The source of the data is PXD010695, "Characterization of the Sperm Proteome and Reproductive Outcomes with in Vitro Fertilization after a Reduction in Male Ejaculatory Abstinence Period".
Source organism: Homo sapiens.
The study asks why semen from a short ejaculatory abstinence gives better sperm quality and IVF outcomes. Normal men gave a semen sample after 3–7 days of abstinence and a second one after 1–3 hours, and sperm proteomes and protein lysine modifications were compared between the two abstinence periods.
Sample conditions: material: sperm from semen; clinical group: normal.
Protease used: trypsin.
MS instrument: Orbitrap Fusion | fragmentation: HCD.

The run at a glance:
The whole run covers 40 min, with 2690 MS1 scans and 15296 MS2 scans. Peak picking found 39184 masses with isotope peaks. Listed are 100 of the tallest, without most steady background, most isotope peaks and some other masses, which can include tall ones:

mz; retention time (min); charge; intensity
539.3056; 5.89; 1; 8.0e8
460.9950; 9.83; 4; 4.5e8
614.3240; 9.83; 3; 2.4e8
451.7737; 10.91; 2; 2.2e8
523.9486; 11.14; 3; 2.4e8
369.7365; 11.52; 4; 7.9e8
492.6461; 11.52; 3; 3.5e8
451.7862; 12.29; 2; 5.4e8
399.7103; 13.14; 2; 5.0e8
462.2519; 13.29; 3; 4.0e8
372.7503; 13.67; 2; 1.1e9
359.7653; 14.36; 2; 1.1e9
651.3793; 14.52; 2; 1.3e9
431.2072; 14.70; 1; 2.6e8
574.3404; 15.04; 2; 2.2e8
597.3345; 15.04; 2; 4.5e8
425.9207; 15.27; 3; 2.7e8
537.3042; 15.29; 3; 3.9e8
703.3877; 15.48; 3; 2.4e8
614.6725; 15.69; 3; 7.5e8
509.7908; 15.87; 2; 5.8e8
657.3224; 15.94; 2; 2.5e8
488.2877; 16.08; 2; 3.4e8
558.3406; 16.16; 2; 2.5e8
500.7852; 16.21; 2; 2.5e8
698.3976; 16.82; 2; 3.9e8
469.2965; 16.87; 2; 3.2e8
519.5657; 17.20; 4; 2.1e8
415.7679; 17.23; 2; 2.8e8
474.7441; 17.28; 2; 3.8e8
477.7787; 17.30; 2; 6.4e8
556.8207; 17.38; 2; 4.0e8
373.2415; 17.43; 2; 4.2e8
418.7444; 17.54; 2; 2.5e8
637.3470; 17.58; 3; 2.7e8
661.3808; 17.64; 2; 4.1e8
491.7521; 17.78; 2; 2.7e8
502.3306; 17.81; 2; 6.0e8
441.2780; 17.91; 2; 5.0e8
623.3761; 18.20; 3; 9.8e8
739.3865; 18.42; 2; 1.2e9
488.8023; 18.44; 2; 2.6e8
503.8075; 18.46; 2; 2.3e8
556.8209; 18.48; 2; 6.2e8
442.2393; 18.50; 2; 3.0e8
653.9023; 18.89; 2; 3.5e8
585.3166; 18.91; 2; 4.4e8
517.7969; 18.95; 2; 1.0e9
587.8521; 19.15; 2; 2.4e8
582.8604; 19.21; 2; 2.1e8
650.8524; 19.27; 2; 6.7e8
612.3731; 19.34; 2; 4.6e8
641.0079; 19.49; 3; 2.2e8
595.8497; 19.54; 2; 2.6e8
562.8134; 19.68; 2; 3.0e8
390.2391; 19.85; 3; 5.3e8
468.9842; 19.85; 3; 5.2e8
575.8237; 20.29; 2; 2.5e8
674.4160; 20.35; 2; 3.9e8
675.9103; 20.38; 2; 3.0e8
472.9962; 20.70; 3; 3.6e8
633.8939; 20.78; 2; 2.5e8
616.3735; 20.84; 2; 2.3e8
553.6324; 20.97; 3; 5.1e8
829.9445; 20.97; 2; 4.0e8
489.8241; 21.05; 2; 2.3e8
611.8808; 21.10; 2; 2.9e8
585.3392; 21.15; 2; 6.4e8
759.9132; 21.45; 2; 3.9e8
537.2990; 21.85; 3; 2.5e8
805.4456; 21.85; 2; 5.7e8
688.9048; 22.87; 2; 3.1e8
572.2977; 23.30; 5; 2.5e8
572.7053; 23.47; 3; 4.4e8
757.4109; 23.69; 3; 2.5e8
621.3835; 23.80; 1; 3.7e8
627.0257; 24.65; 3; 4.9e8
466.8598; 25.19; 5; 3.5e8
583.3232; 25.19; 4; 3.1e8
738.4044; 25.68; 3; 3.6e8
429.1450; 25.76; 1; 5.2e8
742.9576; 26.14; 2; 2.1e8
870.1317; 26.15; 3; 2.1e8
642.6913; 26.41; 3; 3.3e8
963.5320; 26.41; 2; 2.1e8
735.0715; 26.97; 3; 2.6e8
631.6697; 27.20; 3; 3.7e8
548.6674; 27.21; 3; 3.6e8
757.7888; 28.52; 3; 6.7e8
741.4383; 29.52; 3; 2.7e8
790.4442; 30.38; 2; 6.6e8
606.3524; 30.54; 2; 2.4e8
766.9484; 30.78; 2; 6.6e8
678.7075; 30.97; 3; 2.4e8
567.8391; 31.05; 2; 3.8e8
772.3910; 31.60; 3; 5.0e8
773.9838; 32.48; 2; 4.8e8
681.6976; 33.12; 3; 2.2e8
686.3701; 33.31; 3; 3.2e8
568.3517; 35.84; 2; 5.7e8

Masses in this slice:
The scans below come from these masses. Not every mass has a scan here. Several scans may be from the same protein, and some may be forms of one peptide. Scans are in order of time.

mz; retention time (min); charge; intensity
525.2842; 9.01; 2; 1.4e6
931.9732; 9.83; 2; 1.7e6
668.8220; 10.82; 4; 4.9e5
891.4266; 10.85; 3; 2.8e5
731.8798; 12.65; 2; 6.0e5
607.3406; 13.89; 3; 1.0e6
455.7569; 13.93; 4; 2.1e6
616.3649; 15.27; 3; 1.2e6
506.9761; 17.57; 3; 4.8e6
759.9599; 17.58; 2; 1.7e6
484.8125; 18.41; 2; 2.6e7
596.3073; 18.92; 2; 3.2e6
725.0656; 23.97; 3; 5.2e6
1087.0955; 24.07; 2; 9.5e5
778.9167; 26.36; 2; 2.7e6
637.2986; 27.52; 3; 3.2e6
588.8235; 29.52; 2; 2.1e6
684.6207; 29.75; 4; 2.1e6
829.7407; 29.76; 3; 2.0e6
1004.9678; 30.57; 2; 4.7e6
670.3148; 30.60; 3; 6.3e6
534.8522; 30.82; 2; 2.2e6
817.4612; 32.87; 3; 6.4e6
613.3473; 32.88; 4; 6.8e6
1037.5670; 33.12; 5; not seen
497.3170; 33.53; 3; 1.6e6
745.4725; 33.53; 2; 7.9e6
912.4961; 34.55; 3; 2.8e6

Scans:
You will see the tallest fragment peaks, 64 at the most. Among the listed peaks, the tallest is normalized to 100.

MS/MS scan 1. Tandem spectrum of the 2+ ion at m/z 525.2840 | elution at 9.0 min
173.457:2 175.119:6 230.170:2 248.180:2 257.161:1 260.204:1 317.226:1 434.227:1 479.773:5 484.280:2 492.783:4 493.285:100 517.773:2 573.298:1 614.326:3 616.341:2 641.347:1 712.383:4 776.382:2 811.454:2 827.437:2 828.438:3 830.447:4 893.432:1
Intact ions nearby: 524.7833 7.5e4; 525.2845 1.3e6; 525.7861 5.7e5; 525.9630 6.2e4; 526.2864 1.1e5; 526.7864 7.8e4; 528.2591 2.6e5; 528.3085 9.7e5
Peptide call: [TMT6plex]-GM[Oxidation]PSSAVR
Assignment confidence: 90%
Next best: -
Source protein: Sperm-associated antigen 16 protein (SPAG16, Q8N0X2)
Identified fragments:
173.457 2 ?
175.119 6 y1
230.170 2 intact tag
248.180 2 ?
257.161 1 y2-17
260.204 1 ?
317.226 1 ?
434.227 1 b2
479.773 5 ?
484.280 2 ?
492.783 4 ?
493.285 100 prec-64(2+)
517.773 2 ?
573.298 1 ?
614.326 3 ?
616.341 2 y6
641.347 1 b5-64
712.383 4 b6-64
776.382 2 b6
811.454 2 b7-64
827.437 2 ?
828.438 3 ?
830.447 4 ?
893.432 1 ?

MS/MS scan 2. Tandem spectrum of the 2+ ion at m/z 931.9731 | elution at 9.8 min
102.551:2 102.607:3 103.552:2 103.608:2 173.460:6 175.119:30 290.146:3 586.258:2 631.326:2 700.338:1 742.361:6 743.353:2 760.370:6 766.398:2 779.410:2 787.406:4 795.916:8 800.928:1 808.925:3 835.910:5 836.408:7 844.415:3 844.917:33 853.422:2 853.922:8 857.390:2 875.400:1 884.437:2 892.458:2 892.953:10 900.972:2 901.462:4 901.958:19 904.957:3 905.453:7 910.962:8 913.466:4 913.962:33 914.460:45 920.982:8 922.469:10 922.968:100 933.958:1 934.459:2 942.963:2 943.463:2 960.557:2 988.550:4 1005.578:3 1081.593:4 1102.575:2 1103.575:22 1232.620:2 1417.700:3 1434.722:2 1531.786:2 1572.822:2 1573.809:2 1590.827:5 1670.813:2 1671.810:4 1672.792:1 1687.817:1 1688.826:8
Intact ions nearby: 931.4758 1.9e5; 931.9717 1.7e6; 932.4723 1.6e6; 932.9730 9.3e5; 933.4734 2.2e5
Peptide call: no confident match

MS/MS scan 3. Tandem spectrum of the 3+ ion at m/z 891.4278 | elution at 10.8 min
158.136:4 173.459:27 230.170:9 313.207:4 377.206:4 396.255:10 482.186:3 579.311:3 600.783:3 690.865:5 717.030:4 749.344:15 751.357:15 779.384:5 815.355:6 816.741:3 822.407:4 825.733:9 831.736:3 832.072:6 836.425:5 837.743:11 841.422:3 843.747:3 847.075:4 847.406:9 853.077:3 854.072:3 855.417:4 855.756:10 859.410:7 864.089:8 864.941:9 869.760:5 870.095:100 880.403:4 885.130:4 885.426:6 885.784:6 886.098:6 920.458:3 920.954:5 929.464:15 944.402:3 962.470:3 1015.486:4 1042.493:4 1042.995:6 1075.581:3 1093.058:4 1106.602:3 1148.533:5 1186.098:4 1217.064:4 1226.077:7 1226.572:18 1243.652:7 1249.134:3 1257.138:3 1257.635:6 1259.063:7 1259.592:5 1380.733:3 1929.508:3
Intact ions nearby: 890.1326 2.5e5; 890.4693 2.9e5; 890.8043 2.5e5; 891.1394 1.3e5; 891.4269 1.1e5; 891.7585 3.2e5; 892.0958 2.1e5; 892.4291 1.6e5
Peptide call: [TMT6plex]-M[Oxidation]HEGDEGPGHHHK[TMT6plex]PGLGEGTP with a sodium ion in place of a proton (+21.982 Da) (unlocalised)
Assignment confidence: 90%
Next best: -
Source protein: Protein S100-A9 (S100A9, P06702)
Identified fragments:
158.136 4 ?
173.459 27 ?
230.170 9 intact tag
313.207 4 ?
377.206 4 b1
396.255 10 ?
482.186 3 y5
579.311 3 b3-64
600.783 3 ?
690.865 5 y11(2+)
717.030 4 ?
749.344 15 y8
751.357 15 b5-64
779.384 5 y13-17(2+)
815.355 6 b5
816.741 3 ?
822.407 4 ?
825.733 9 ?
831.736 3 ?
832.072 6 ?
836.425 5 y14(2+)
837.743 11 ?
841.422 3 ?
843.747 3 ?
847.075 4 ?
847.406 9 ?
853.077 3 ?
854.072 3 ?
855.417 4 ?
855.756 10 ?
859.410 7 ?
864.089 8 ?
864.941 9 y15(2+)
869.760 5 ?
870.095 100 prec-64(3+)
880.403 4 b6-64
885.130 4 ?
885.426 6 prec-18(3+)
885.784 6 ?
886.098 6 ?
920.458 3 y16-18(2+)
920.954 5 y16-17(2+)
929.464 15 y16(2+)
944.402 3 b6
962.470 3 b13(2+)
1015.486 4 y18(2+)
1042.493 4 ?
1042.995 6 ?
1075.581 3 ?
1093.058 4 ?
1106.602 3 y9
1148.533 5 y20(2+)
1186.098 4 ?
1217.064 4 ?
1226.077 7 ?
1226.572 18 ?
1243.652 7 y10
1249.134 3 ?
1257.138 3 ?
1257.635 6 ?
1259.063 7 ?
1259.592 5 ?
1380.733 3 y11
1929.508 3 ?

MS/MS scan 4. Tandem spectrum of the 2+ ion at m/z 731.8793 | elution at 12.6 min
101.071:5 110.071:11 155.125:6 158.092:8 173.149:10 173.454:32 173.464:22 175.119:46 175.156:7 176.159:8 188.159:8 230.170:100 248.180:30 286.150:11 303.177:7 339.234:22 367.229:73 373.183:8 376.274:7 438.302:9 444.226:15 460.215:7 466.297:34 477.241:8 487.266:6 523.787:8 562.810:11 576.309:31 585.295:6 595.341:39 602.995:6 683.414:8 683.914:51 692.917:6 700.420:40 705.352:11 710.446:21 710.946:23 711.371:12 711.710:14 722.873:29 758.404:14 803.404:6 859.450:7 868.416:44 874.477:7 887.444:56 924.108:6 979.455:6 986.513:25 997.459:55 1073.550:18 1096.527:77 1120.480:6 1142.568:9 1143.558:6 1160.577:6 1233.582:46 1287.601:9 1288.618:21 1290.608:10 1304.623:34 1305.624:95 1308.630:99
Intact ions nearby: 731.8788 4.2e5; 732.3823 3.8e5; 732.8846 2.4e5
Peptide call: [TMT6plex]-HVEYEVSSQR
Assignment confidence: 99%
Next best: -
Source protein: Sorting nexin-8 (SNX8, Q9Y5X2)
Identified fragments:
101.071 5 imm(Q)
110.071 11 imm(H)
155.125 6 ?
158.092 8 y1-17
173.149 10 ?
173.454 32 ?
173.464 22 ?
175.119 46 y1
175.156 7 ?
176.159 8 ?
188.159 8 ?
230.170 100 intact tag
248.180 30 ?
286.150 11 y2-17
303.177 7 y2
339.234 22 a1
367.229 73 b1
373.183 8 y3-17
376.274 7 ?
438.302 9 a2
444.226 15 b5(2+)
460.215 7 y4-17
466.297 34 b2
477.241 8 y4
487.266 6 ?
523.787 8 ?
562.810 11 ?
576.309 31 y5
585.295 6 ?
595.341 39 b3
602.995 6 ?
683.414 8 ?
683.914 51 ?
692.917 6 ?
700.420 40 ?
705.352 11 y6
710.446 21 ?
710.946 23 ?
711.371 12 ?
711.710 14 ?
722.873 29 prec-18(2+)
758.404 14 b4
803.404 6 ?
859.450 7 a5
868.416 44 y7
874.477 7 ?
887.444 56 b5
924.108 6 ?
979.455 6 y8-18
986.513 25 b6
997.459 55 y8
1073.550 18 b7
1096.527 77 y9
1120.480 6 ?
1142.568 9 b8-18
1143.558 6 ?
1160.577 6 b8
1233.582 46 ?
1287.601 9 ?
1288.618 21 ?
1290.608 10 ?
1304.623 34 ?
1305.624 95 ?
1308.630 99 ?

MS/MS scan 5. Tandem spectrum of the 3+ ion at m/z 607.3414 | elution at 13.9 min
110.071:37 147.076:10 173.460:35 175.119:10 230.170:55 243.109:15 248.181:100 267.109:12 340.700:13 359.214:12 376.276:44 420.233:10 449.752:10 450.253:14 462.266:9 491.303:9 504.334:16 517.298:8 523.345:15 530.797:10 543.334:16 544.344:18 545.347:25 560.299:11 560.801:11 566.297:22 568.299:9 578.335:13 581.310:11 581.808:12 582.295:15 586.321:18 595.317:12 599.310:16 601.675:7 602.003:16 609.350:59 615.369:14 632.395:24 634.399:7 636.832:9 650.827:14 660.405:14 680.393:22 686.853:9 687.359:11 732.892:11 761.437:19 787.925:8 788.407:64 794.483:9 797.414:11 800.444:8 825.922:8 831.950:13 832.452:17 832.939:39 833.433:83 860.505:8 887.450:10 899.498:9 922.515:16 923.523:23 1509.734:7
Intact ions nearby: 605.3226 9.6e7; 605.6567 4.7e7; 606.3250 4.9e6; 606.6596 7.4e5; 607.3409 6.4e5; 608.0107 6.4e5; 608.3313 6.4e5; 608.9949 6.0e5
Peptide call: [TMT6plex]-LAEHIEHEQQK[TMT6plex]
Assignment confidence: 99%
Next best: -
Source protein: Neurofibromin (NF1, P21359)
Identified fragments:
110.071 37 imm(H)
147.076 10 ?
173.460 35 ?
175.119 10 ?
230.170 55 intact tag
243.109 15 ?
248.181 100 ?
267.109 12 ?
340.700 13 b4(2+)
359.214 12 ?
376.276 44 y1
420.233 10 ?
449.752 10 y5(2+)
450.253 14 ?
462.266 9 ?
491.303 9 ?
504.334 16 y2
517.298 8 ?
523.345 15 ?
530.797 10 ?
543.334 16 b3
544.344 18 ?
545.347 25 ?
560.299 11 ?
560.801 11 ?
566.297 22 ?
568.299 9 ?
578.335 13 ?
581.310 11 ?
581.808 12 ?
582.295 15 ?
586.321 18 ?
595.317 12 ?
599.310 16 ?
601.675 7 ?
602.003 16 ?
609.350 59 ?
615.369 14 y3-17
632.395 24 y3
634.399 7 ?
636.832 9 ?
650.827 14 ?
660.405 14 ?
680.393 22 b4
686.853 9 ?
687.359 11 ?
732.892 11 ?
761.437 19 y4
787.925 8 ?
788.407 64 ?
794.483 9 ?
797.414 11 ?
800.444 8 ?
825.922 8 ?
831.950 13 ?
832.452 17 ?
832.939 39 ?
833.433 83 ?
860.505 8 ?
887.450 10 ?
899.498 9 ?
922.515 16 b6
923.523 23 ?
1509.734 7 ?

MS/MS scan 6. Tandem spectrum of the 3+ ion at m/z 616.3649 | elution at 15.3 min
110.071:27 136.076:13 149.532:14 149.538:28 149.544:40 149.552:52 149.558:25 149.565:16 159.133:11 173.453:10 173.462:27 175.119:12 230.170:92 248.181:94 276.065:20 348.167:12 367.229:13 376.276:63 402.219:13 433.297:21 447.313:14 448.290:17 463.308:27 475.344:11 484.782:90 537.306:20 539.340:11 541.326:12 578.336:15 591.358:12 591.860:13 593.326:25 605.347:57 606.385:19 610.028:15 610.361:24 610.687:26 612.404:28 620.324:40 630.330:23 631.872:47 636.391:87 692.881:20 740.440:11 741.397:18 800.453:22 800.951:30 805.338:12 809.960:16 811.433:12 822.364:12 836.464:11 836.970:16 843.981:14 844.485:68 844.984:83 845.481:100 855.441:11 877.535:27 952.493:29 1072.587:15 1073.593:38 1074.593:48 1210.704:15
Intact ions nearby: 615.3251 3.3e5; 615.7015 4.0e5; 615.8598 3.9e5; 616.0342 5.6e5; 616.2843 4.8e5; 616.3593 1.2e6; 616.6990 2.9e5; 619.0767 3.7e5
Peptide call: [TMT6plex]-HK[TMT6plex]EDLQPYK[TMT6plex] isolated at M+2
Assignment confidence: 99%
Next best: -
Source protein: DnaJ homolog subfamily C member 13 (DNAJC13, O75165)
Identified fragments:
110.071 27 imm(H)
136.076 13 imm(Y)
149.532 14 ?
149.538 28 ?
149.544 40 ?
149.552 52 ?
149.558 25 ?
149.565 16 ?
159.133 11 ?
173.453 10 ?
173.462 27 ?
175.119 12 ?
230.170 92 intact tag
248.181 94 ?
276.065 20 ?
348.167 12 ?
367.229 13 b1
376.276 63 y1
402.219 13 ?
433.297 21 ?
447.313 14 ?
448.290 17 ?
463.308 27 ?
475.344 11 ?
484.782 90 b4(2+)
537.306 20 ?
539.340 11 y2
541.326 12 b5(2+)
578.336 15 ?
591.358 12 ?
591.860 13 ?
593.326 25 ?
605.347 57 b6(2+)
606.385 19 ?
610.028 15 prec-17(3+)
610.361 24 prec-17(3+) iso1
610.687 26 ?
612.404 28 ?
620.324 40 ?
630.330 23 ?
631.872 47 ?
636.391 87 y3
692.881 20 ?
740.440 11 ?
741.397 18 ?
800.453 22 ?
800.951 30 ?
805.338 12 ?
809.960 16 ?
811.433 12 ?
822.364 12 ?
836.464 11 ?
836.970 16 ?
843.981 14 ?
844.485 68 ?
844.984 83 ?
845.481 100 ?
855.441 11 ?
877.535 27 y5
952.493 29 ?
1072.587 15 ?
1073.593 38 ?
1074.593 48 ?
1210.704 15 ?

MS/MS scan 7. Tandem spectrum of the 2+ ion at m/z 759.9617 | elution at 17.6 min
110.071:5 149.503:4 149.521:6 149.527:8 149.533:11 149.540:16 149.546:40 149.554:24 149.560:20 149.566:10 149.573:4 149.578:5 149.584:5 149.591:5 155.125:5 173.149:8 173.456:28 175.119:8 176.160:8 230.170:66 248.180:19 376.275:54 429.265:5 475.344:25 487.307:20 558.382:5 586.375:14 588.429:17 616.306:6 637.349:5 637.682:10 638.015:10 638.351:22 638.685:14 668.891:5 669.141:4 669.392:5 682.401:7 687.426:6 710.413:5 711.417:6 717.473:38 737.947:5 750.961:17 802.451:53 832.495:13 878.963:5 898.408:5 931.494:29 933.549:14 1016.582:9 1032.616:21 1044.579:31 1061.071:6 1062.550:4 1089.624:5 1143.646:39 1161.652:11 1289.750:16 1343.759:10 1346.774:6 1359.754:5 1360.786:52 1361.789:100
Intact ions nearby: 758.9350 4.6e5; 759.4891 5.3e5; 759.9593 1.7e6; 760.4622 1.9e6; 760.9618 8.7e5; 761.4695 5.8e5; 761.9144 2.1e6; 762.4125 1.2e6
Peptide call: K[TMT6plex]EVTDEIVK[TMT6plex]
Assignment confidence: 90%
Next best: [TMT6plex]-KEVTDEIVK[TMT6plex], probability 10%
Source protein: Tryptophan--tRNA ligase, cytoplasmic (WARS1, P23381)
Identified fragments, taking the likeliest candidate:
110.071 5 ?
149.503 4 ?
149.521 6 ?
149.527 8 ?
149.533 11 ?
149.540 16 ?
149.546 40 ?
149.554 24 ?
149.560 20 ?
149.566 10 ?
149.573 4 ?
149.578 5 ?
149.584 5 ?
149.591 5 ?
155.125 5 ?
173.149 8 ?
173.456 28 ?
175.119 8 ?
176.160 8 ?
230.170 66 intact tag
248.180 19 ?
376.275 54 y1
429.265 5 ?
475.344 25 y2
487.307 20 b2
558.382 5 a3
586.375 14 b3
588.429 17 y3
616.306 6 ?
637.349 5 ?
637.682 10 ?
638.015 10 ?
638.351 22 ?
638.685 14 ?
668.891 5 ?
669.141 4 ?
669.392 5 ?
682.401 7 ?
687.426 6 b4
710.413 5 ?
711.417 6 ?
717.473 38 y4
737.947 5 ?
750.961 17 prec-18(2+)
802.451 53 b5
832.495 13 y5
878.963 5 ?
898.408 5 ?
931.494 29 b6
933.549 14 y6
1016.582 9 a7
1032.616 21 y7
1044.579 31 b7
1061.071 6 ?
1062.550 4 ?
1089.624 5 ?
1143.646 39 b8
1161.652 11 y8
1289.750 16 ?
1343.759 10 ?
1346.774 6 ?
1359.754 5 ?
1360.786 52 ?
1361.789 100 ?

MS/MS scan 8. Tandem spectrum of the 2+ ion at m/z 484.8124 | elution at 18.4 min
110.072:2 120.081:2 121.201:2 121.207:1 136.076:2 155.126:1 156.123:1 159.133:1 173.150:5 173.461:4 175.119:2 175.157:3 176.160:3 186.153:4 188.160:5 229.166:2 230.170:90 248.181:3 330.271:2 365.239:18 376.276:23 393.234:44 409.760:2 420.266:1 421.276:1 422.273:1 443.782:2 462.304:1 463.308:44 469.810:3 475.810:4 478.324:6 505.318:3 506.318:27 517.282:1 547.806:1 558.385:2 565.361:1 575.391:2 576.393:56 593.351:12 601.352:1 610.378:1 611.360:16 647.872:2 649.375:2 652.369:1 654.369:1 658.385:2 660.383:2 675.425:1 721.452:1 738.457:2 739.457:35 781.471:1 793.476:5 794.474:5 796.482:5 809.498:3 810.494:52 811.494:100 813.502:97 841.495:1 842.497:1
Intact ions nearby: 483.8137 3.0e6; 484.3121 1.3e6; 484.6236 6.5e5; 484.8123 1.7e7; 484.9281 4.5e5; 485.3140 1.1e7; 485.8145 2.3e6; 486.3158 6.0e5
Peptide call: not identified

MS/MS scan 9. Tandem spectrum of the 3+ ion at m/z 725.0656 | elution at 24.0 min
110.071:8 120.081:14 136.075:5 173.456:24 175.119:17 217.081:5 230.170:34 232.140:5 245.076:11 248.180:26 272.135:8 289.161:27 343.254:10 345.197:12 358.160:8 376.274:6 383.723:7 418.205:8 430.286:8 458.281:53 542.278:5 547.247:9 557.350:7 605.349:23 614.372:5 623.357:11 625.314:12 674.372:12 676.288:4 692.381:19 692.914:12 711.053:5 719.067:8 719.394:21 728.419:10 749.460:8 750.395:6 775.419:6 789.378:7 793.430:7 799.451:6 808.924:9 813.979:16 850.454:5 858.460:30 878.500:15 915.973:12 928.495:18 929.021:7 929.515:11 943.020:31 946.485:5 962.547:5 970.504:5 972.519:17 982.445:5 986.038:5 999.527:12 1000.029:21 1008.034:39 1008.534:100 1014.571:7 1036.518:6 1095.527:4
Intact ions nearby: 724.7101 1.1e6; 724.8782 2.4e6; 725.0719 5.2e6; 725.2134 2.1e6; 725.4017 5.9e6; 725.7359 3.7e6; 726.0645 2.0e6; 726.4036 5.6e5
Peptide call: [TMT6plex]-LDVGNAEVK[TMT6plex]LEEENR
Assignment confidence: 99%
Next best: -
Source protein: B-cell receptor-associated protein 31 (BCAP31, P51572)
Identified fragments:
110.071 8 ?
120.081 14 ?
136.075 5 ?
173.456 24 ?
175.119 17 y1
217.081 5 ?
230.170 34 intact tag
232.140 5 ?
245.076 11 ?
248.180 26 ?
272.135 8 y2-17
289.161 27 y2
343.254 10 b1
345.197 12 ?
358.160 8 ?
376.274 6 ?
383.723 7 ?
418.205 8 y3
430.286 8 a2
458.281 53 b2
542.278 5 ?
547.247 9 y4
557.350 7 b3
605.349 23 ?
614.372 5 b4
623.357 11 y8(2+)
625.314 12 ?
674.372 12 ?
676.288 4 y5
692.381 19 ?
692.914 12 b9(2+)
711.053 5 ?
719.067 8 prec-18(3+)
719.394 21 prec-17(3+)
728.419 10 b5
749.460 8 b10(2+)
750.395 6 ?
775.419 6 ?
789.378 7 y6
793.430 7 ?
799.451 6 b6
808.924 9 y12(2+)
813.979 16 b11(2+)
850.454 5 ?
858.460 30 y13(2+)
878.500 15 b12(2+)
915.973 12 y14(2+)
928.495 18 b7
929.021 7 ?
929.515 11 ?
943.020 31 b13(2+)
946.485 5 ?
962.547 5 ?
970.504 5 ?
972.519 17 ?
982.445 5 ?
986.038 5 ?
999.527 12 ?
1000.029 21 ?
1008.034 39 ?
1008.534 100 ?
1014.571 7 ?
1036.518 6 ?
1095.527 4 ?

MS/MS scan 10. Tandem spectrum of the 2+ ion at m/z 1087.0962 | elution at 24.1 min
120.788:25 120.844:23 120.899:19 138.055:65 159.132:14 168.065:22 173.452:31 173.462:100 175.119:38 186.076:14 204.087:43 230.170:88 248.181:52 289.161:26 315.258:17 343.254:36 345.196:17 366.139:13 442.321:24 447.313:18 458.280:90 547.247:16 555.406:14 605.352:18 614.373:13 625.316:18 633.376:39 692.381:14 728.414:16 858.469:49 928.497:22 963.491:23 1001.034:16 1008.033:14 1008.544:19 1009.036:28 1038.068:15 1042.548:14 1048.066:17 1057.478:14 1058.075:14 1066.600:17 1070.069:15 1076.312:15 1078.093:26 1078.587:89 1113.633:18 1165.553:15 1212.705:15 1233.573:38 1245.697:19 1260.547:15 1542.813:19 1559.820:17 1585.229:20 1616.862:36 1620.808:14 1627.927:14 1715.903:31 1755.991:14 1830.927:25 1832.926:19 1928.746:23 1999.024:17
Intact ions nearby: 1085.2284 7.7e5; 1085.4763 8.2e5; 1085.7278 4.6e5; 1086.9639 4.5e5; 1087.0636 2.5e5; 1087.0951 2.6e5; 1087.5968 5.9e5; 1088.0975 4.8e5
Same neutral mass as scan 9, at another charge and at about the same time. Shared peaks include that scan's b2, b4, b5, b7, y1, y2, y4 and y13(2+).
Peptide call: [TMT6plex]-LDVGNAEVK[TMT6plex]LEEENR
Assignment confidence: 99%
Next best: -
Source protein: B-cell receptor-associated protein 31 (BCAP31, P51572)
Identified fragments:
120.788 25 ?
120.844 23 ?
120.899 19 ?
138.055 65 ?
159.132 14 ?
168.065 22 ?
173.452 31 ?
173.462 100 ?
175.119 38 y1
186.076 14 ?
204.087 43 ?
230.170 88 intact tag
248.181 52 ?
289.161 26 y2
315.258 17 a1
343.254 36 b1
345.196 17 ?
366.139 13 ?
442.321 24 ?
447.313 18 ?
458.280 90 b2
547.247 16 y4
555.406 14 ?
605.352 18 ?
614.373 13 b4
625.316 18 ?
633.376 39 ?
692.381 14 ?
728.414 16 b5
858.469 49 y13(2+)
928.497 22 b7
963.491 23 ?
1001.034 16 ?
1008.033 14 ?
1008.544 19 ?
1009.036 28 ?
1038.068 15 ?
1042.548 14 ?
1048.066 17 ?
1057.478 14 ?
1058.075 14 ?
1066.600 17 ?
1070.069 15 ?
1076.312 15 ?
1078.093 26 prec-18(2+)
1078.587 89 prec-17(2+)
1113.633 18 ?
1165.553 15 ?
1212.705 15 ?
1233.573 38 ?
1245.697 19 y8
1260.547 15 ?
1542.813 19 y11-17
1559.820 17 y11
1585.229 20 ?
1616.862 36 y12
1620.808 14 ?
1627.927 14 ?
1715.903 31 y13
1755.991 14 b12
1830.927 25 y14
1832.926 19 ?
1928.746 23 ?
1999.024 17 ?

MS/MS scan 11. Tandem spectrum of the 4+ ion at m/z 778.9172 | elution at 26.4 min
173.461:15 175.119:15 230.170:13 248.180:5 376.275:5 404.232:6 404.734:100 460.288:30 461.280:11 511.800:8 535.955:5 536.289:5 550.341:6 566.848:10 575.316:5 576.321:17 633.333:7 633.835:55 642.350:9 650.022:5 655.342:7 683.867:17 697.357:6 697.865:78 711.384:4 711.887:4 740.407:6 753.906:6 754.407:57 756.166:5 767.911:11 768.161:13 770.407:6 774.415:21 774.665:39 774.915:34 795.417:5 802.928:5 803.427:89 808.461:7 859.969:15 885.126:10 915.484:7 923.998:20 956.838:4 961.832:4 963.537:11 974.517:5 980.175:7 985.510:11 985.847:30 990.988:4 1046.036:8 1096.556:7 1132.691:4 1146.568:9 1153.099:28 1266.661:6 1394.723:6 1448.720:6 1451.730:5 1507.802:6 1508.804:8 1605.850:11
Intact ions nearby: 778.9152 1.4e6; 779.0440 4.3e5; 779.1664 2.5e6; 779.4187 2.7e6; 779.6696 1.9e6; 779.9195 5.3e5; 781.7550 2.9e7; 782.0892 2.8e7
Peptide call: no peptide assigned

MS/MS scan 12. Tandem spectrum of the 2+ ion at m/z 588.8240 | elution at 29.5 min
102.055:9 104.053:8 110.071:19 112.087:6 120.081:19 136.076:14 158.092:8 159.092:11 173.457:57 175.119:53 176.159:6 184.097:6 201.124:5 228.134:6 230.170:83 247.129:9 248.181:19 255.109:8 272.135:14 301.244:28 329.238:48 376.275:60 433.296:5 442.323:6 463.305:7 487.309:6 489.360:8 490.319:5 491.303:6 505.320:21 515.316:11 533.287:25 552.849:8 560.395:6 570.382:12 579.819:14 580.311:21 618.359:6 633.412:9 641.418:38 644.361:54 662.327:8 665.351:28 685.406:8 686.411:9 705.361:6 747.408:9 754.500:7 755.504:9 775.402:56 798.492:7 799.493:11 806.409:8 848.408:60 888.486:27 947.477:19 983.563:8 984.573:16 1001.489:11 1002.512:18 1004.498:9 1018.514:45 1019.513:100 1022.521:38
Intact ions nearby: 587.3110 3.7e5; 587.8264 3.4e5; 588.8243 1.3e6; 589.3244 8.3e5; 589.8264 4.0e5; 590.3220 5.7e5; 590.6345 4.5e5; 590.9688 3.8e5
Peptide call: [TMT6plex]-VWEMLNR
Assignment confidence: 99%
Next best: -
Source protein: Envoplakin (EVPL, Q92817)
Identified fragments:
102.055 9 imm(E)
104.053 8 imm(M)
110.071 19 ?
112.087 6 imm(R-17)
120.081 19 ?
136.076 14 ?
158.092 8 y1-17
159.092 11 imm(W)
173.457 57 ?
175.119 53 y1
176.159 6 ?
184.097 6 ?
201.124 5 ?
228.134 6 ?
230.170 83 intact tag
247.129 9 ?
248.181 19 ?
255.109 8 ?
272.135 14 y2-17
301.244 28 a1
329.238 48 b1
376.275 60 ?
433.296 5 ?
442.323 6 ?
463.305 7 ?
487.309 6 ?
489.360 8 ?
490.319 5 ?
491.303 6 ?
505.320 21 ?
515.316 11 b2
533.287 25 y4
552.849 8 ?
560.395 6 ?
570.382 12 ?
579.819 14 prec-18(2+)
580.311 21 prec-17(2+)
618.359 6 ?
633.412 9 ?
641.418 38 ?
644.361 54 b3
662.327 8 y5
665.351 28 ?
685.406 8 ?
686.411 9 ?
705.361 6 ?
747.408 9 a4
754.500 7 ?
755.504 9 ?
775.402 56 b4
798.492 7 ?
799.493 11 ?
806.409 8 ?
848.408 60 y6
888.486 27 b5
947.477 19 ?
983.563 8 ?
984.573 16 ?
1001.489 11 ?
1002.512 18 ?
1004.498 9 ?
1018.514 45 ?
1019.513 100 ?
1022.521 38 ?
Likely also present: [TMT6plex]-VLAGALNDIC[Carbamidomethyl]EK[TMT6plex] [z=3] - y1 376.275, b2 442.323, y2 505.320, b4 570.382, b5 641.418, y3 665.351, b6 754.500

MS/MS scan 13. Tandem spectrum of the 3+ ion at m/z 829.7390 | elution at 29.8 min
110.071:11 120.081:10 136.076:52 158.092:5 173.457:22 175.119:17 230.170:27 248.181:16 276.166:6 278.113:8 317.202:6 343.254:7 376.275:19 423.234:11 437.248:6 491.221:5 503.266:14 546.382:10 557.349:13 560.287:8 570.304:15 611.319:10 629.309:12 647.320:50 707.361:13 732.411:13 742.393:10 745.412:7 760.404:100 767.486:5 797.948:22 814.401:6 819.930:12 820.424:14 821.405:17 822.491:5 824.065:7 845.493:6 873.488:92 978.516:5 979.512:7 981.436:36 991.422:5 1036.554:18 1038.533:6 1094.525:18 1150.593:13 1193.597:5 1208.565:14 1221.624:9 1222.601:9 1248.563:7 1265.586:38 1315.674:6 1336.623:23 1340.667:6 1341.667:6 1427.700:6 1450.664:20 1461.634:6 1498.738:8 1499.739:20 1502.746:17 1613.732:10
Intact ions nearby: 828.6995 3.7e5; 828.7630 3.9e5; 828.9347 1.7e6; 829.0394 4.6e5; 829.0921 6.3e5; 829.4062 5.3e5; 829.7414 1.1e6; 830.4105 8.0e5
Peptide call: [TMT6plex]-ASDGSLLYNAGNIC[Carbamidomethyl]NHFFTR isolated at M+1
Assignment confidence: 98%
Next best: -
Source protein: UDP-N-acetylhexosamine pyrophosphorylase-like protein 1 (UAP1L1, Q3KQV9)
Identified fragments:
110.071 11 imm(H)
120.081 10 imm(F)
136.076 52 imm(Y)
158.092 5 y1-17
173.457 22 ?
175.119 17 y1
230.170 27 intact tag
248.181 16 ?
276.166 6 y2
278.113 8 int. YN
317.202 6 ?
343.254 7 ?
376.275 19 ?
423.234 11 y3
437.248 6 ?
491.221 5 y7(2+)
503.266 14 b3
546.382 10 ?
557.349 13 ?
560.287 8 b4
570.304 15 y4
611.319 10 ?
629.309 12 b5-18
647.320 50 b5
707.361 13 y5
732.411 13 a6
742.393 10 b6-18
745.412 7 ?
760.404 100 b6
767.486 5 ?
797.948 22 ?
814.401 6 ?
819.930 12 ?
820.424 14 ?
821.405 17 y6
822.491 5 ?
824.065 7 ?
845.493 6 a7
873.488 92 b7
978.516 5 ?
979.512 7 ?
981.436 36 y7
991.422 5 ?
1036.554 18 b8
1038.533 6 ?
1094.525 18 y8
1150.593 13 b9
1193.597 5 ?
1208.565 14 y9
1221.624 9 b10
1222.601 9 ?
1248.563 7 y10-17
1265.586 38 y10
1315.674 6 ?
1336.623 23 y11
1340.667 6 ?
1341.667 6 ?
1427.700 6 ?
1450.664 20 y12
1461.634 6 ?
1498.738 8 ?
1499.739 20 ?
1502.746 17 ?
1613.732 10 y13

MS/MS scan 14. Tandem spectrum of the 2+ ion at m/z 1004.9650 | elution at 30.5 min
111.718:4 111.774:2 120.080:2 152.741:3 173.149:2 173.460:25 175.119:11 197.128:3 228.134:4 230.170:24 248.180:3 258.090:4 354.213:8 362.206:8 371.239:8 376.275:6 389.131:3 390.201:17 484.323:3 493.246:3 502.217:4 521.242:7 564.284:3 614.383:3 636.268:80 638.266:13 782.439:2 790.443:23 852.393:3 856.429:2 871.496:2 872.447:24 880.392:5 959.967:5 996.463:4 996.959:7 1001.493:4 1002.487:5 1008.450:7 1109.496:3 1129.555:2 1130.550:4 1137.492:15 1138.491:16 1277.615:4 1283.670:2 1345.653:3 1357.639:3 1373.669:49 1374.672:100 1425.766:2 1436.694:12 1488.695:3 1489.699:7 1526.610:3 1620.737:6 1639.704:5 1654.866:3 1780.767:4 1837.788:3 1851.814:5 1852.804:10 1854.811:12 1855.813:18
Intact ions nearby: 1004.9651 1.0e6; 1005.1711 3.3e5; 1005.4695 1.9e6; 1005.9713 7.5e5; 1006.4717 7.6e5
Peptide call: [TMT6plex]-C[Carbamidomethyl]MDPFQEPC[Carbamidomethyl]MLPVR
Assignment confidence: 99%
Next best: -
Source protein: WAP four-disulfide core domain protein 8 (WFDC8, Q8IUA0)
Identified fragments:
111.718 4 ?
111.774 2 ?
120.080 2 imm(F)
152.741 3 ?
173.149 2 ?
173.460 25 ?
175.119 11 y1
197.128 3 int. PV
228.134 4 ?
230.170 24 intact tag
248.180 3 ?
258.090 4 int. PC[Carbamidomethyl]
354.213 8 y3-17
362.206 8 a1
371.239 8 y3
376.275 6 ?
389.131 3 int. PC[Carbamidomethyl]M
390.201 17 b1
484.323 3 y4
493.246 3 a2
502.217 4 int. PC[Carbamidomethyl]ML
521.242 7 b2
564.284 3 ?
614.383 3 ?
636.268 80 b3
638.266 13 ?
782.439 2 ?
790.443 23 ?
852.393 3 a5
856.429 2 ?
871.496 2 ?
872.447 24 y7
880.392 5 b5
959.967 5 ?
996.463 4 prec-17(2+)
996.959 7 prec-17(2+) iso1
1001.493 4 y8
1002.487 5 ?
1008.450 7 b6
1109.496 3 a7
1129.555 2 y9
1130.550 4 ?
1137.492 15 b7
1138.491 16 b7 iso1
1277.615 4 ?
1283.670 2 ?
1345.653 3 ?
1357.639 3 ?
1373.669 49 y11
1374.672 100 ?
1425.766 2 ?
1436.694 12 ?
1488.695 3 y12
1489.699 7 ?
1526.610 3 ?
1620.737 6 ?
1639.704 5 ?
1654.866 3 ?
1780.767 4 ?
1837.788 3 ?
1851.814 5 ?
1852.804 10 ?
1854.811 12 ?
1855.813 18 ?

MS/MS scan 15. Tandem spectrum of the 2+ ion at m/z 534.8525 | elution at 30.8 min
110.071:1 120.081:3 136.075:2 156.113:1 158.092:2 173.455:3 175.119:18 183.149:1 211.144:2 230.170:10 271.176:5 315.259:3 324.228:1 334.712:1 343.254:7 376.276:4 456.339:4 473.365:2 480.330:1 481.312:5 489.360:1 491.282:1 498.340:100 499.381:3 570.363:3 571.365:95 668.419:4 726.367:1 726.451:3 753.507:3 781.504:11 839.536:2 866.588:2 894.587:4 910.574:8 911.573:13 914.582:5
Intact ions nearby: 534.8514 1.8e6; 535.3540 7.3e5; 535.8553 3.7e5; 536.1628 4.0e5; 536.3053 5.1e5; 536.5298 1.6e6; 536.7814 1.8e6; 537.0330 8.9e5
Peptide call: [TMT6plex]-LLDPLLR
Assignment confidence: 98%
Next best: -
Source protein: Neurofibromin (NF1, P21359)
Identified fragments:
110.071 1 ?
120.081 3 ?
136.075 2 ?
156.113 1 ?
158.092 2 y1-17
173.455 3 ?
175.119 18 y1
183.149 1 int. PL-28
211.144 2 int. PL
230.170 10 intact tag
271.176 5 y2-17
315.259 3 a1
324.228 1 int. PLL
334.712 1 ?
343.254 7 b1
376.276 4 ?
456.339 4 b2
473.365 2 ?
480.330 1 y4-18
481.312 5 y4-17
489.360 1 ?
491.282 1 ?
498.340 100 y4
499.381 3 ?
570.363 3 ?
571.365 95 b3
668.419 4 b4
726.367 1 ?
726.451 3 y6
753.507 3 a5
781.504 11 b5
839.536 2 ?
866.588 2 a6
894.587 4 b6
910.574 8 ?
911.573 13 ?
914.582 5 ?

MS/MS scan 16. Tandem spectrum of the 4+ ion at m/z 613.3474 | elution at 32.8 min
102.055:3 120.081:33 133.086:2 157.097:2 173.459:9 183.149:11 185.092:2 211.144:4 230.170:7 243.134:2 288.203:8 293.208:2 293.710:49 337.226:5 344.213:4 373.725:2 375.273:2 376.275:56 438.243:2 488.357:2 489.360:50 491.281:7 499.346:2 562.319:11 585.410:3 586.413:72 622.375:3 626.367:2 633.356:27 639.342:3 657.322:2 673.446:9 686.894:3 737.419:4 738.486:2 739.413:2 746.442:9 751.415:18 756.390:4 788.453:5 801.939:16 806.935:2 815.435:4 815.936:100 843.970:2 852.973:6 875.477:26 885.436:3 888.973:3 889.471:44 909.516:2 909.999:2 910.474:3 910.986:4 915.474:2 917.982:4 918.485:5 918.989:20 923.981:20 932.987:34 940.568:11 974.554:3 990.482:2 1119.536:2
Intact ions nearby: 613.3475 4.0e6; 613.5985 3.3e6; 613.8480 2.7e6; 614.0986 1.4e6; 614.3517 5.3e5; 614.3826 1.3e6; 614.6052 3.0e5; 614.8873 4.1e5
Peptide call: [TMT6plex]-NFAALEVLREEEFSPLK[TMT6plex]
Assignment confidence: 99%
Next best: -
Source protein: UDP-N-acetylhexosamine pyrophosphorylase-like protein 1 (UAP1L1, Q3KQV9)
Identified fragments:
102.055 3 imm(E)
120.081 33 imm(F)
133.086 2 ?
157.097 2 int. SP-28
173.459 9 ?
183.149 11 int. PL-28
185.092 2 int. SP
211.144 4 int. PL
230.170 7 intact tag
243.134 2 int. LE
288.203 8 ?
293.208 2 ?
293.710 49 y3(2+)
337.226 5 y4(2+)
344.213 4 b1
373.725 2 ?
375.273 2 ?
376.275 56 y1
438.243 2 ?
488.357 2 ?
489.360 50 y2
491.281 7 b2
499.346 2 ?
562.319 11 b3
585.410 3 ?
586.413 72 y3
622.375 3 b9(2+)
626.367 2 ?
633.356 27 b4
639.342 3 ?
657.322 2 ?
673.446 9 y4
686.894 3 b10(2+)
737.419 4 ?
738.486 2 ?
739.413 2 ?
746.442 9 b5
751.415 18 b11(2+)
756.390 4 ?
788.453 5 y11(2+)
801.939 16 ?
806.935 2 b12-18(2+)
815.435 4 ?
815.936 100 b12(2+)
843.970 2 y12-18(2+)
852.973 6 y12(2+)
875.477 26 b6
885.436 3 ?
888.973 3 ?
889.471 44 b13(2+)
909.516 2 y13(2+)
909.999 2 ?
910.474 3 ?
910.986 4 ?
915.474 2 ?
917.982 4 ?
918.485 5 ?
918.989 20 ?
923.981 20 b14-18(2+)
932.987 34 b14(2+)
940.568 11 ?
974.554 3 b7
990.482 2 ?
1119.536 2 ?

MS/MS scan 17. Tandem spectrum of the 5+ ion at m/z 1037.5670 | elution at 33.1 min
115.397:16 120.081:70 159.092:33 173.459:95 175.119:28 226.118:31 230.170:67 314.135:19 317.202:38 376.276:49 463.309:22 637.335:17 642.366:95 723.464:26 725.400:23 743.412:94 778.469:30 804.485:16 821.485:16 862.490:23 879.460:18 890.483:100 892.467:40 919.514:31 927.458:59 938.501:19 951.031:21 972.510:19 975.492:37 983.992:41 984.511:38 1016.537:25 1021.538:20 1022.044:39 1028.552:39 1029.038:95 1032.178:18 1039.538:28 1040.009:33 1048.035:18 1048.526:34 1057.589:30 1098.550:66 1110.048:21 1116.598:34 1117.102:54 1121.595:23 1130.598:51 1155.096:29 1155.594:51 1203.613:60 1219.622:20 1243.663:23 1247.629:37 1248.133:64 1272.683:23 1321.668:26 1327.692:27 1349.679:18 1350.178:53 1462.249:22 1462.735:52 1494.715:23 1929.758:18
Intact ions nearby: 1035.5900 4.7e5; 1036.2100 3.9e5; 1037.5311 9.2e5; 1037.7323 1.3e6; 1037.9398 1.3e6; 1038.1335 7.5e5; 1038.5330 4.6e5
Peptide call: unidentified

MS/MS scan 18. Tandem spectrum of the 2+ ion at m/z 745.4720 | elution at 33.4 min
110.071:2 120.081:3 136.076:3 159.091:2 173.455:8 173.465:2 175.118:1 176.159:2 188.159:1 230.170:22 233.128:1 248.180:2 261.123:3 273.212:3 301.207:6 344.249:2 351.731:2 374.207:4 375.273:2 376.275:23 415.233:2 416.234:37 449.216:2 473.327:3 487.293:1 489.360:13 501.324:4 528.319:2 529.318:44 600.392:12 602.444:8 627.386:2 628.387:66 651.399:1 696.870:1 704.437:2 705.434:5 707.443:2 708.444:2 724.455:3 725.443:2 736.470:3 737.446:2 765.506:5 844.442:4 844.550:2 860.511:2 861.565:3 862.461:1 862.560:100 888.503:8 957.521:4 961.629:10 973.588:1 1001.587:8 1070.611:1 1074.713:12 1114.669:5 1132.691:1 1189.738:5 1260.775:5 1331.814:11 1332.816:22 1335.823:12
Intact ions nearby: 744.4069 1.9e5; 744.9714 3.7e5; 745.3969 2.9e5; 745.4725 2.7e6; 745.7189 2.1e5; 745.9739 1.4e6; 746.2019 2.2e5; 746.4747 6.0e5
Peptide call: [TMT6plex]-ADLVPYLLK[TMT6plex]
Assignment confidence: 99%
Next best: -
Source protein: DnaJ homolog subfamily C member 13 (DNAJC13, O75165)
Identified fragments:
110.071 2 ?
120.081 3 ?
136.076 3 imm(Y)
159.091 2 ?
173.455 8 ?
173.465 2 ?
175.118 1 ?
176.159 2 ?
188.159 1 ?
230.170 22 intact tag
233.128 1 int. PY-28
248.180 2 ?
261.123 3 int. PY
273.212 3 a1
301.207 6 b1
344.249 2 ?
351.731 2 ?
374.207 4 int. PYL
375.273 2 ?
376.275 23 y1
415.233 2 ?
416.234 37 b2
449.216 2 ?
473.327 3 ?
487.293 1 int. PYLL
489.360 13 y2
501.324 4 a3
528.319 2 ?
529.318 44 b3
600.392 12 a4
602.444 8 y3
627.386 2 ?
628.387 66 b4
651.399 1 ?
696.870 1 ?
704.437 2 ?
705.434 5 ?
707.443 2 ?
708.444 2 ?
724.455 3 ?
725.443 2 b5
736.470 3 prec-18(2+)
737.446 2 ?
765.506 5 y4
844.442 4 ?
844.550 2 ?
860.511 2 a6
861.565 3 ?
862.461 1 ?
862.560 100 y5
888.503 8 b6
957.521 4 ?
961.629 10 y6
973.588 1 a7
1001.587 8 b7
1070.611 1 ?
1074.713 12 y7
1114.669 5 b8
1132.691 1 ?
1189.738 5 y8
1260.775 5 ?
1331.814 11 ?
1332.816 22 ?
1335.823 12 ?

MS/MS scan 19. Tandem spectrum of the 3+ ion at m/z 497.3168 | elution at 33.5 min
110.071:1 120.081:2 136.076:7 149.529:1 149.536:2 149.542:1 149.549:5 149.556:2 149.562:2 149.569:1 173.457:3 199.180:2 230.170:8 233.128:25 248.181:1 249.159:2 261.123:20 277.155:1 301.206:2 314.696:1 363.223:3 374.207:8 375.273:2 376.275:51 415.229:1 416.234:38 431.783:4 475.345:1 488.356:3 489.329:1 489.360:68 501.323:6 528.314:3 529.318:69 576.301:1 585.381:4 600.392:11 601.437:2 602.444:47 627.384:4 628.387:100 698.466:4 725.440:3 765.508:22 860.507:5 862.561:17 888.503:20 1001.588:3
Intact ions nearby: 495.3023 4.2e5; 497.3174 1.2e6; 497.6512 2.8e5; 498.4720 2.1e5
Same neutral mass as scan 18, at another charge and at about the same time. The peaks in common include scan 18's b5, b6, b7, y1, y2, y3, y4 and y5.
Peptide call: [TMT6plex]-ADLVPYLLK[TMT6plex]
Assignment confidence: 99%
Next best: -
Source protein: DnaJ homolog subfamily C member 13 (DNAJC13, O75165)
Identified fragments:
110.071 1 ?
120.081 2 ?
136.076 7 imm(Y)
149.529 1 ?
149.536 2 ?
149.542 1 ?
149.549 5 ?
149.556 2 ?
149.562 2 ?
149.569 1 ?
173.457 3 ?
199.180 2 ?
230.170 8 intact tag
233.128 25 int. PY-28
248.181 1 ?
249.159 2 int. YL-28
261.123 20 int. PY
277.155 1 int. YL
301.206 2 b1
314.696 1 ?
363.223 3 ?
374.207 8 int. PYL
375.273 2 ?
376.275 51 y1
415.229 1 ?
416.234 38 b2
431.783 4 y5(2+)
475.345 1 ?
488.356 3 ?
489.329 1 ?
489.360 68 y2
501.323 6 a3
528.314 3 ?
529.318 69 b3
576.301 1 ?
585.381 4 ?
600.392 11 a4
601.437 2 ?
602.444 47 y3
627.384 4 ?
628.387 100 b4
698.466 4 ?
725.440 3 b5
765.508 22 y4
860.507 5 a6
862.561 17 y5
888.503 20 b6
1001.588 3 b7

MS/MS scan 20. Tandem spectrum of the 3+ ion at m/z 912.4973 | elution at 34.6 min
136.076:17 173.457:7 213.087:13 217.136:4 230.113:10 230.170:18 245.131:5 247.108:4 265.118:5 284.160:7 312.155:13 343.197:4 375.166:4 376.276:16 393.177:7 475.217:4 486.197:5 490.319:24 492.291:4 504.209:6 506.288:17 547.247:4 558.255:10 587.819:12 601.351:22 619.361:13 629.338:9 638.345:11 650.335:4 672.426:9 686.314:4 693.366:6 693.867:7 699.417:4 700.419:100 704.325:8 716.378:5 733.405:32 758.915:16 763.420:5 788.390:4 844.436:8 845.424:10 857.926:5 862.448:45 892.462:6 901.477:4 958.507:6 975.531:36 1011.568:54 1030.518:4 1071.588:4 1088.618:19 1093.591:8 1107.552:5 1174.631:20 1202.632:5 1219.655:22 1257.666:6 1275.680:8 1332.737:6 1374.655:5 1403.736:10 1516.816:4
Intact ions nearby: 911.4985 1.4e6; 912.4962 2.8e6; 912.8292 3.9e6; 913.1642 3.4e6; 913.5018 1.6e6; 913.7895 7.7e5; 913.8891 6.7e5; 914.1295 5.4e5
Peptide call: [TMT6plex]-TVGNVPDVYTQIMLLENENK[TMT6plex]
Assignment confidence: 99%
Next best: -
Source protein: Sperm-associated antigen 16 protein (SPAG16, Q8N0X2)
Identified fragments:
136.076 17 imm(Y)
173.457 7 ?
213.087 13 int. PD
217.136 4 int. IM-28
230.113 10 int. TQ
230.170 18 intact tag
245.131 5 int. IM
247.108 4 int. YT-18
265.118 5 int. YT
284.160 7 ?
312.155 13 int. VPD
343.197 4 int. TQI
375.166 4 int. YTQ-18
376.276 16 y1
393.177 7 int. YTQ
475.217 4 int. PDVY
486.197 5 ?
490.319 24 y2
492.291 4 ?
504.209 6 ?
506.288 17 ?
547.247 4 ?
558.255 10 ?
587.819 12 ?
601.351 22 b4
619.361 13 y3
629.338 9 ?
638.345 11 ?
650.335 4 ?
672.426 9 a5
686.314 4 ?
693.366 6 ?
693.867 7 ?
699.417 4 ?
700.419 100 b5
704.325 8 int. PDVYTQ
716.378 5 y4-17
733.405 32 y4
758.915 16 ?
763.420 5 ?
788.390 4 ?
844.436 8 y5-18
845.424 10 y5-17
857.926 5 ?
862.448 45 y5
892.462 6 ?
901.477 4 ?
958.507 6 y6-17
975.531 36 y6
1011.568 54 b8
1030.518 4 ?
1071.588 4 y7-17
1088.618 19 y7
1093.591 8 ?
1107.552 5 ?
1174.631 20 b9
1202.632 5 y8-17
1219.655 22 y8
1257.666 6 b10-18
1275.680 8 b10
1332.737 6 y9
1374.655 5 ?
1403.736 10 b11
1516.816 4 b12

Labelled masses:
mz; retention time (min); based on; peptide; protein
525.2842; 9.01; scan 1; [TMT6plex]-GM[Oxidation]PSSAVR; SPAG16
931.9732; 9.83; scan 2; unknown; -
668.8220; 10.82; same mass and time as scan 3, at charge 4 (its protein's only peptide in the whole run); [TMT6plex]-M[Oxidation]HEGDEGPGHHHK[TMT6plex]PGLGEGTP + a sodium ion in place of a proton (+21.982 Da) (site open); S100A9 (rests on one peptide)
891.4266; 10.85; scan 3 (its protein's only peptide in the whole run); [TMT6plex]-M[Oxidation]HEGDEGPGHHHK[TMT6plex]PGLGEGTP + a sodium ion in place of a proton (+21.982 Da) (site open); S100A9 (rests on one peptide)
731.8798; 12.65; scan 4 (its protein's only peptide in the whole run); [TMT6plex]-HVEYEVSSQR; SNX8 (rests on one peptide)
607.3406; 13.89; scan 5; [TMT6plex]-LAEHIEHEQQK[TMT6plex]; NF1
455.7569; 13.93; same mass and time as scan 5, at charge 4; [TMT6plex]-LAEHIEHEQQK[TMT6plex]; NF1
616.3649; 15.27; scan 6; [TMT6plex]-HK[TMT6plex]EDLQPYK[TMT6plex] isolated at M+2; DNAJC13
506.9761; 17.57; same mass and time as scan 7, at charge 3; K[TMT6plex]EVTDEIVK[TMT6plex] (site uncertain); WARS1
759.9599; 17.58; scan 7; K[TMT6plex]EVTDEIVK[TMT6plex] (site uncertain); WARS1
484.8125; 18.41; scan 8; unknown; -
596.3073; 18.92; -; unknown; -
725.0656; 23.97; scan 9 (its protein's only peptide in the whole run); [TMT6plex]-LDVGNAEVK[TMT6plex]LEEENR; BCAP31 (rests on one peptide)
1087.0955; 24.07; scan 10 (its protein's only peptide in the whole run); [TMT6plex]-LDVGNAEVK[TMT6plex]LEEENR; BCAP31 (rests on one peptide)
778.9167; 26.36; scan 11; unknown; -
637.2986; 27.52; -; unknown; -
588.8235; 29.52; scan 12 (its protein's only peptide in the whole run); [TMT6plex]-VWEMLNR; EVPL (rests on one peptide)
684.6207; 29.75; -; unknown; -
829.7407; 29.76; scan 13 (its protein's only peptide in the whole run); [TMT6plex]-ASDGSLLYNAGNIC[Carbamidomethyl]NHFFTR isolated at M+1; UAP1L1 (rests on one peptide)
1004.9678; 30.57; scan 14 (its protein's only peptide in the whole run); [TMT6plex]-C[Carbamidomethyl]MDPFQEPC[Carbamidomethyl]MLPVR; WFDC8 (rests on one peptide)
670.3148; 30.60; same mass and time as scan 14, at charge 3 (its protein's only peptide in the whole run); [TMT6plex]-C[Carbamidomethyl]MDPFQEPC[Carbamidomethyl]MLPVR; WFDC8 (rests on one peptide)
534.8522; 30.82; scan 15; [TMT6plex]-LLDPLLR; NF1
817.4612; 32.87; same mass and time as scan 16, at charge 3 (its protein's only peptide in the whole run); [TMT6plex]-NFAALEVLREEEFSPLK[TMT6plex]; UAP1L1 (rests on one peptide)
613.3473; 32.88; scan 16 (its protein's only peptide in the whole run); [TMT6plex]-NFAALEVLREEEFSPLK[TMT6plex]; UAP1L1 (rests on one peptide)
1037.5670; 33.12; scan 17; unknown; -
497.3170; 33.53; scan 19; [TMT6plex]-ADLVPYLLK[TMT6plex]; DNAJC13
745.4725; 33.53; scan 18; [TMT6plex]-ADLVPYLLK[TMT6plex]; DNAJC13
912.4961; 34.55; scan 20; [TMT6plex]-TVGNVPDVYTQIMLLENENK[TMT6plex]; SPAG16

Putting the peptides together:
- Scans 1 and 20: 2 peptides of Sperm-associated antigen 16 protein (SPAG16, Q8N0X2). These scans cover residues 6-13 and 146-165 of its 631 residues.
- Scans 5 and 15: 2 peptides of Neurofibromin (NF1, P21359). These scans cover residues 1300-1306 and 1715-1725 of its 2839 residues.
- Scans 6, 18 and 19: 2 peptides of DnaJ homolog subfamily C member 13 (DNAJC13, O75165). These scans cover residues 1383-1391 and 2131-2139 of its 2243 residues.
- Scans 13 and 16: 2 peptides of UDP-N-acetylhexosamine pyrophosphorylase-like protein 1 (UAP1L1, Q3KQV9). These scans cover residues 319-338 and 394-410 of its 507 residues.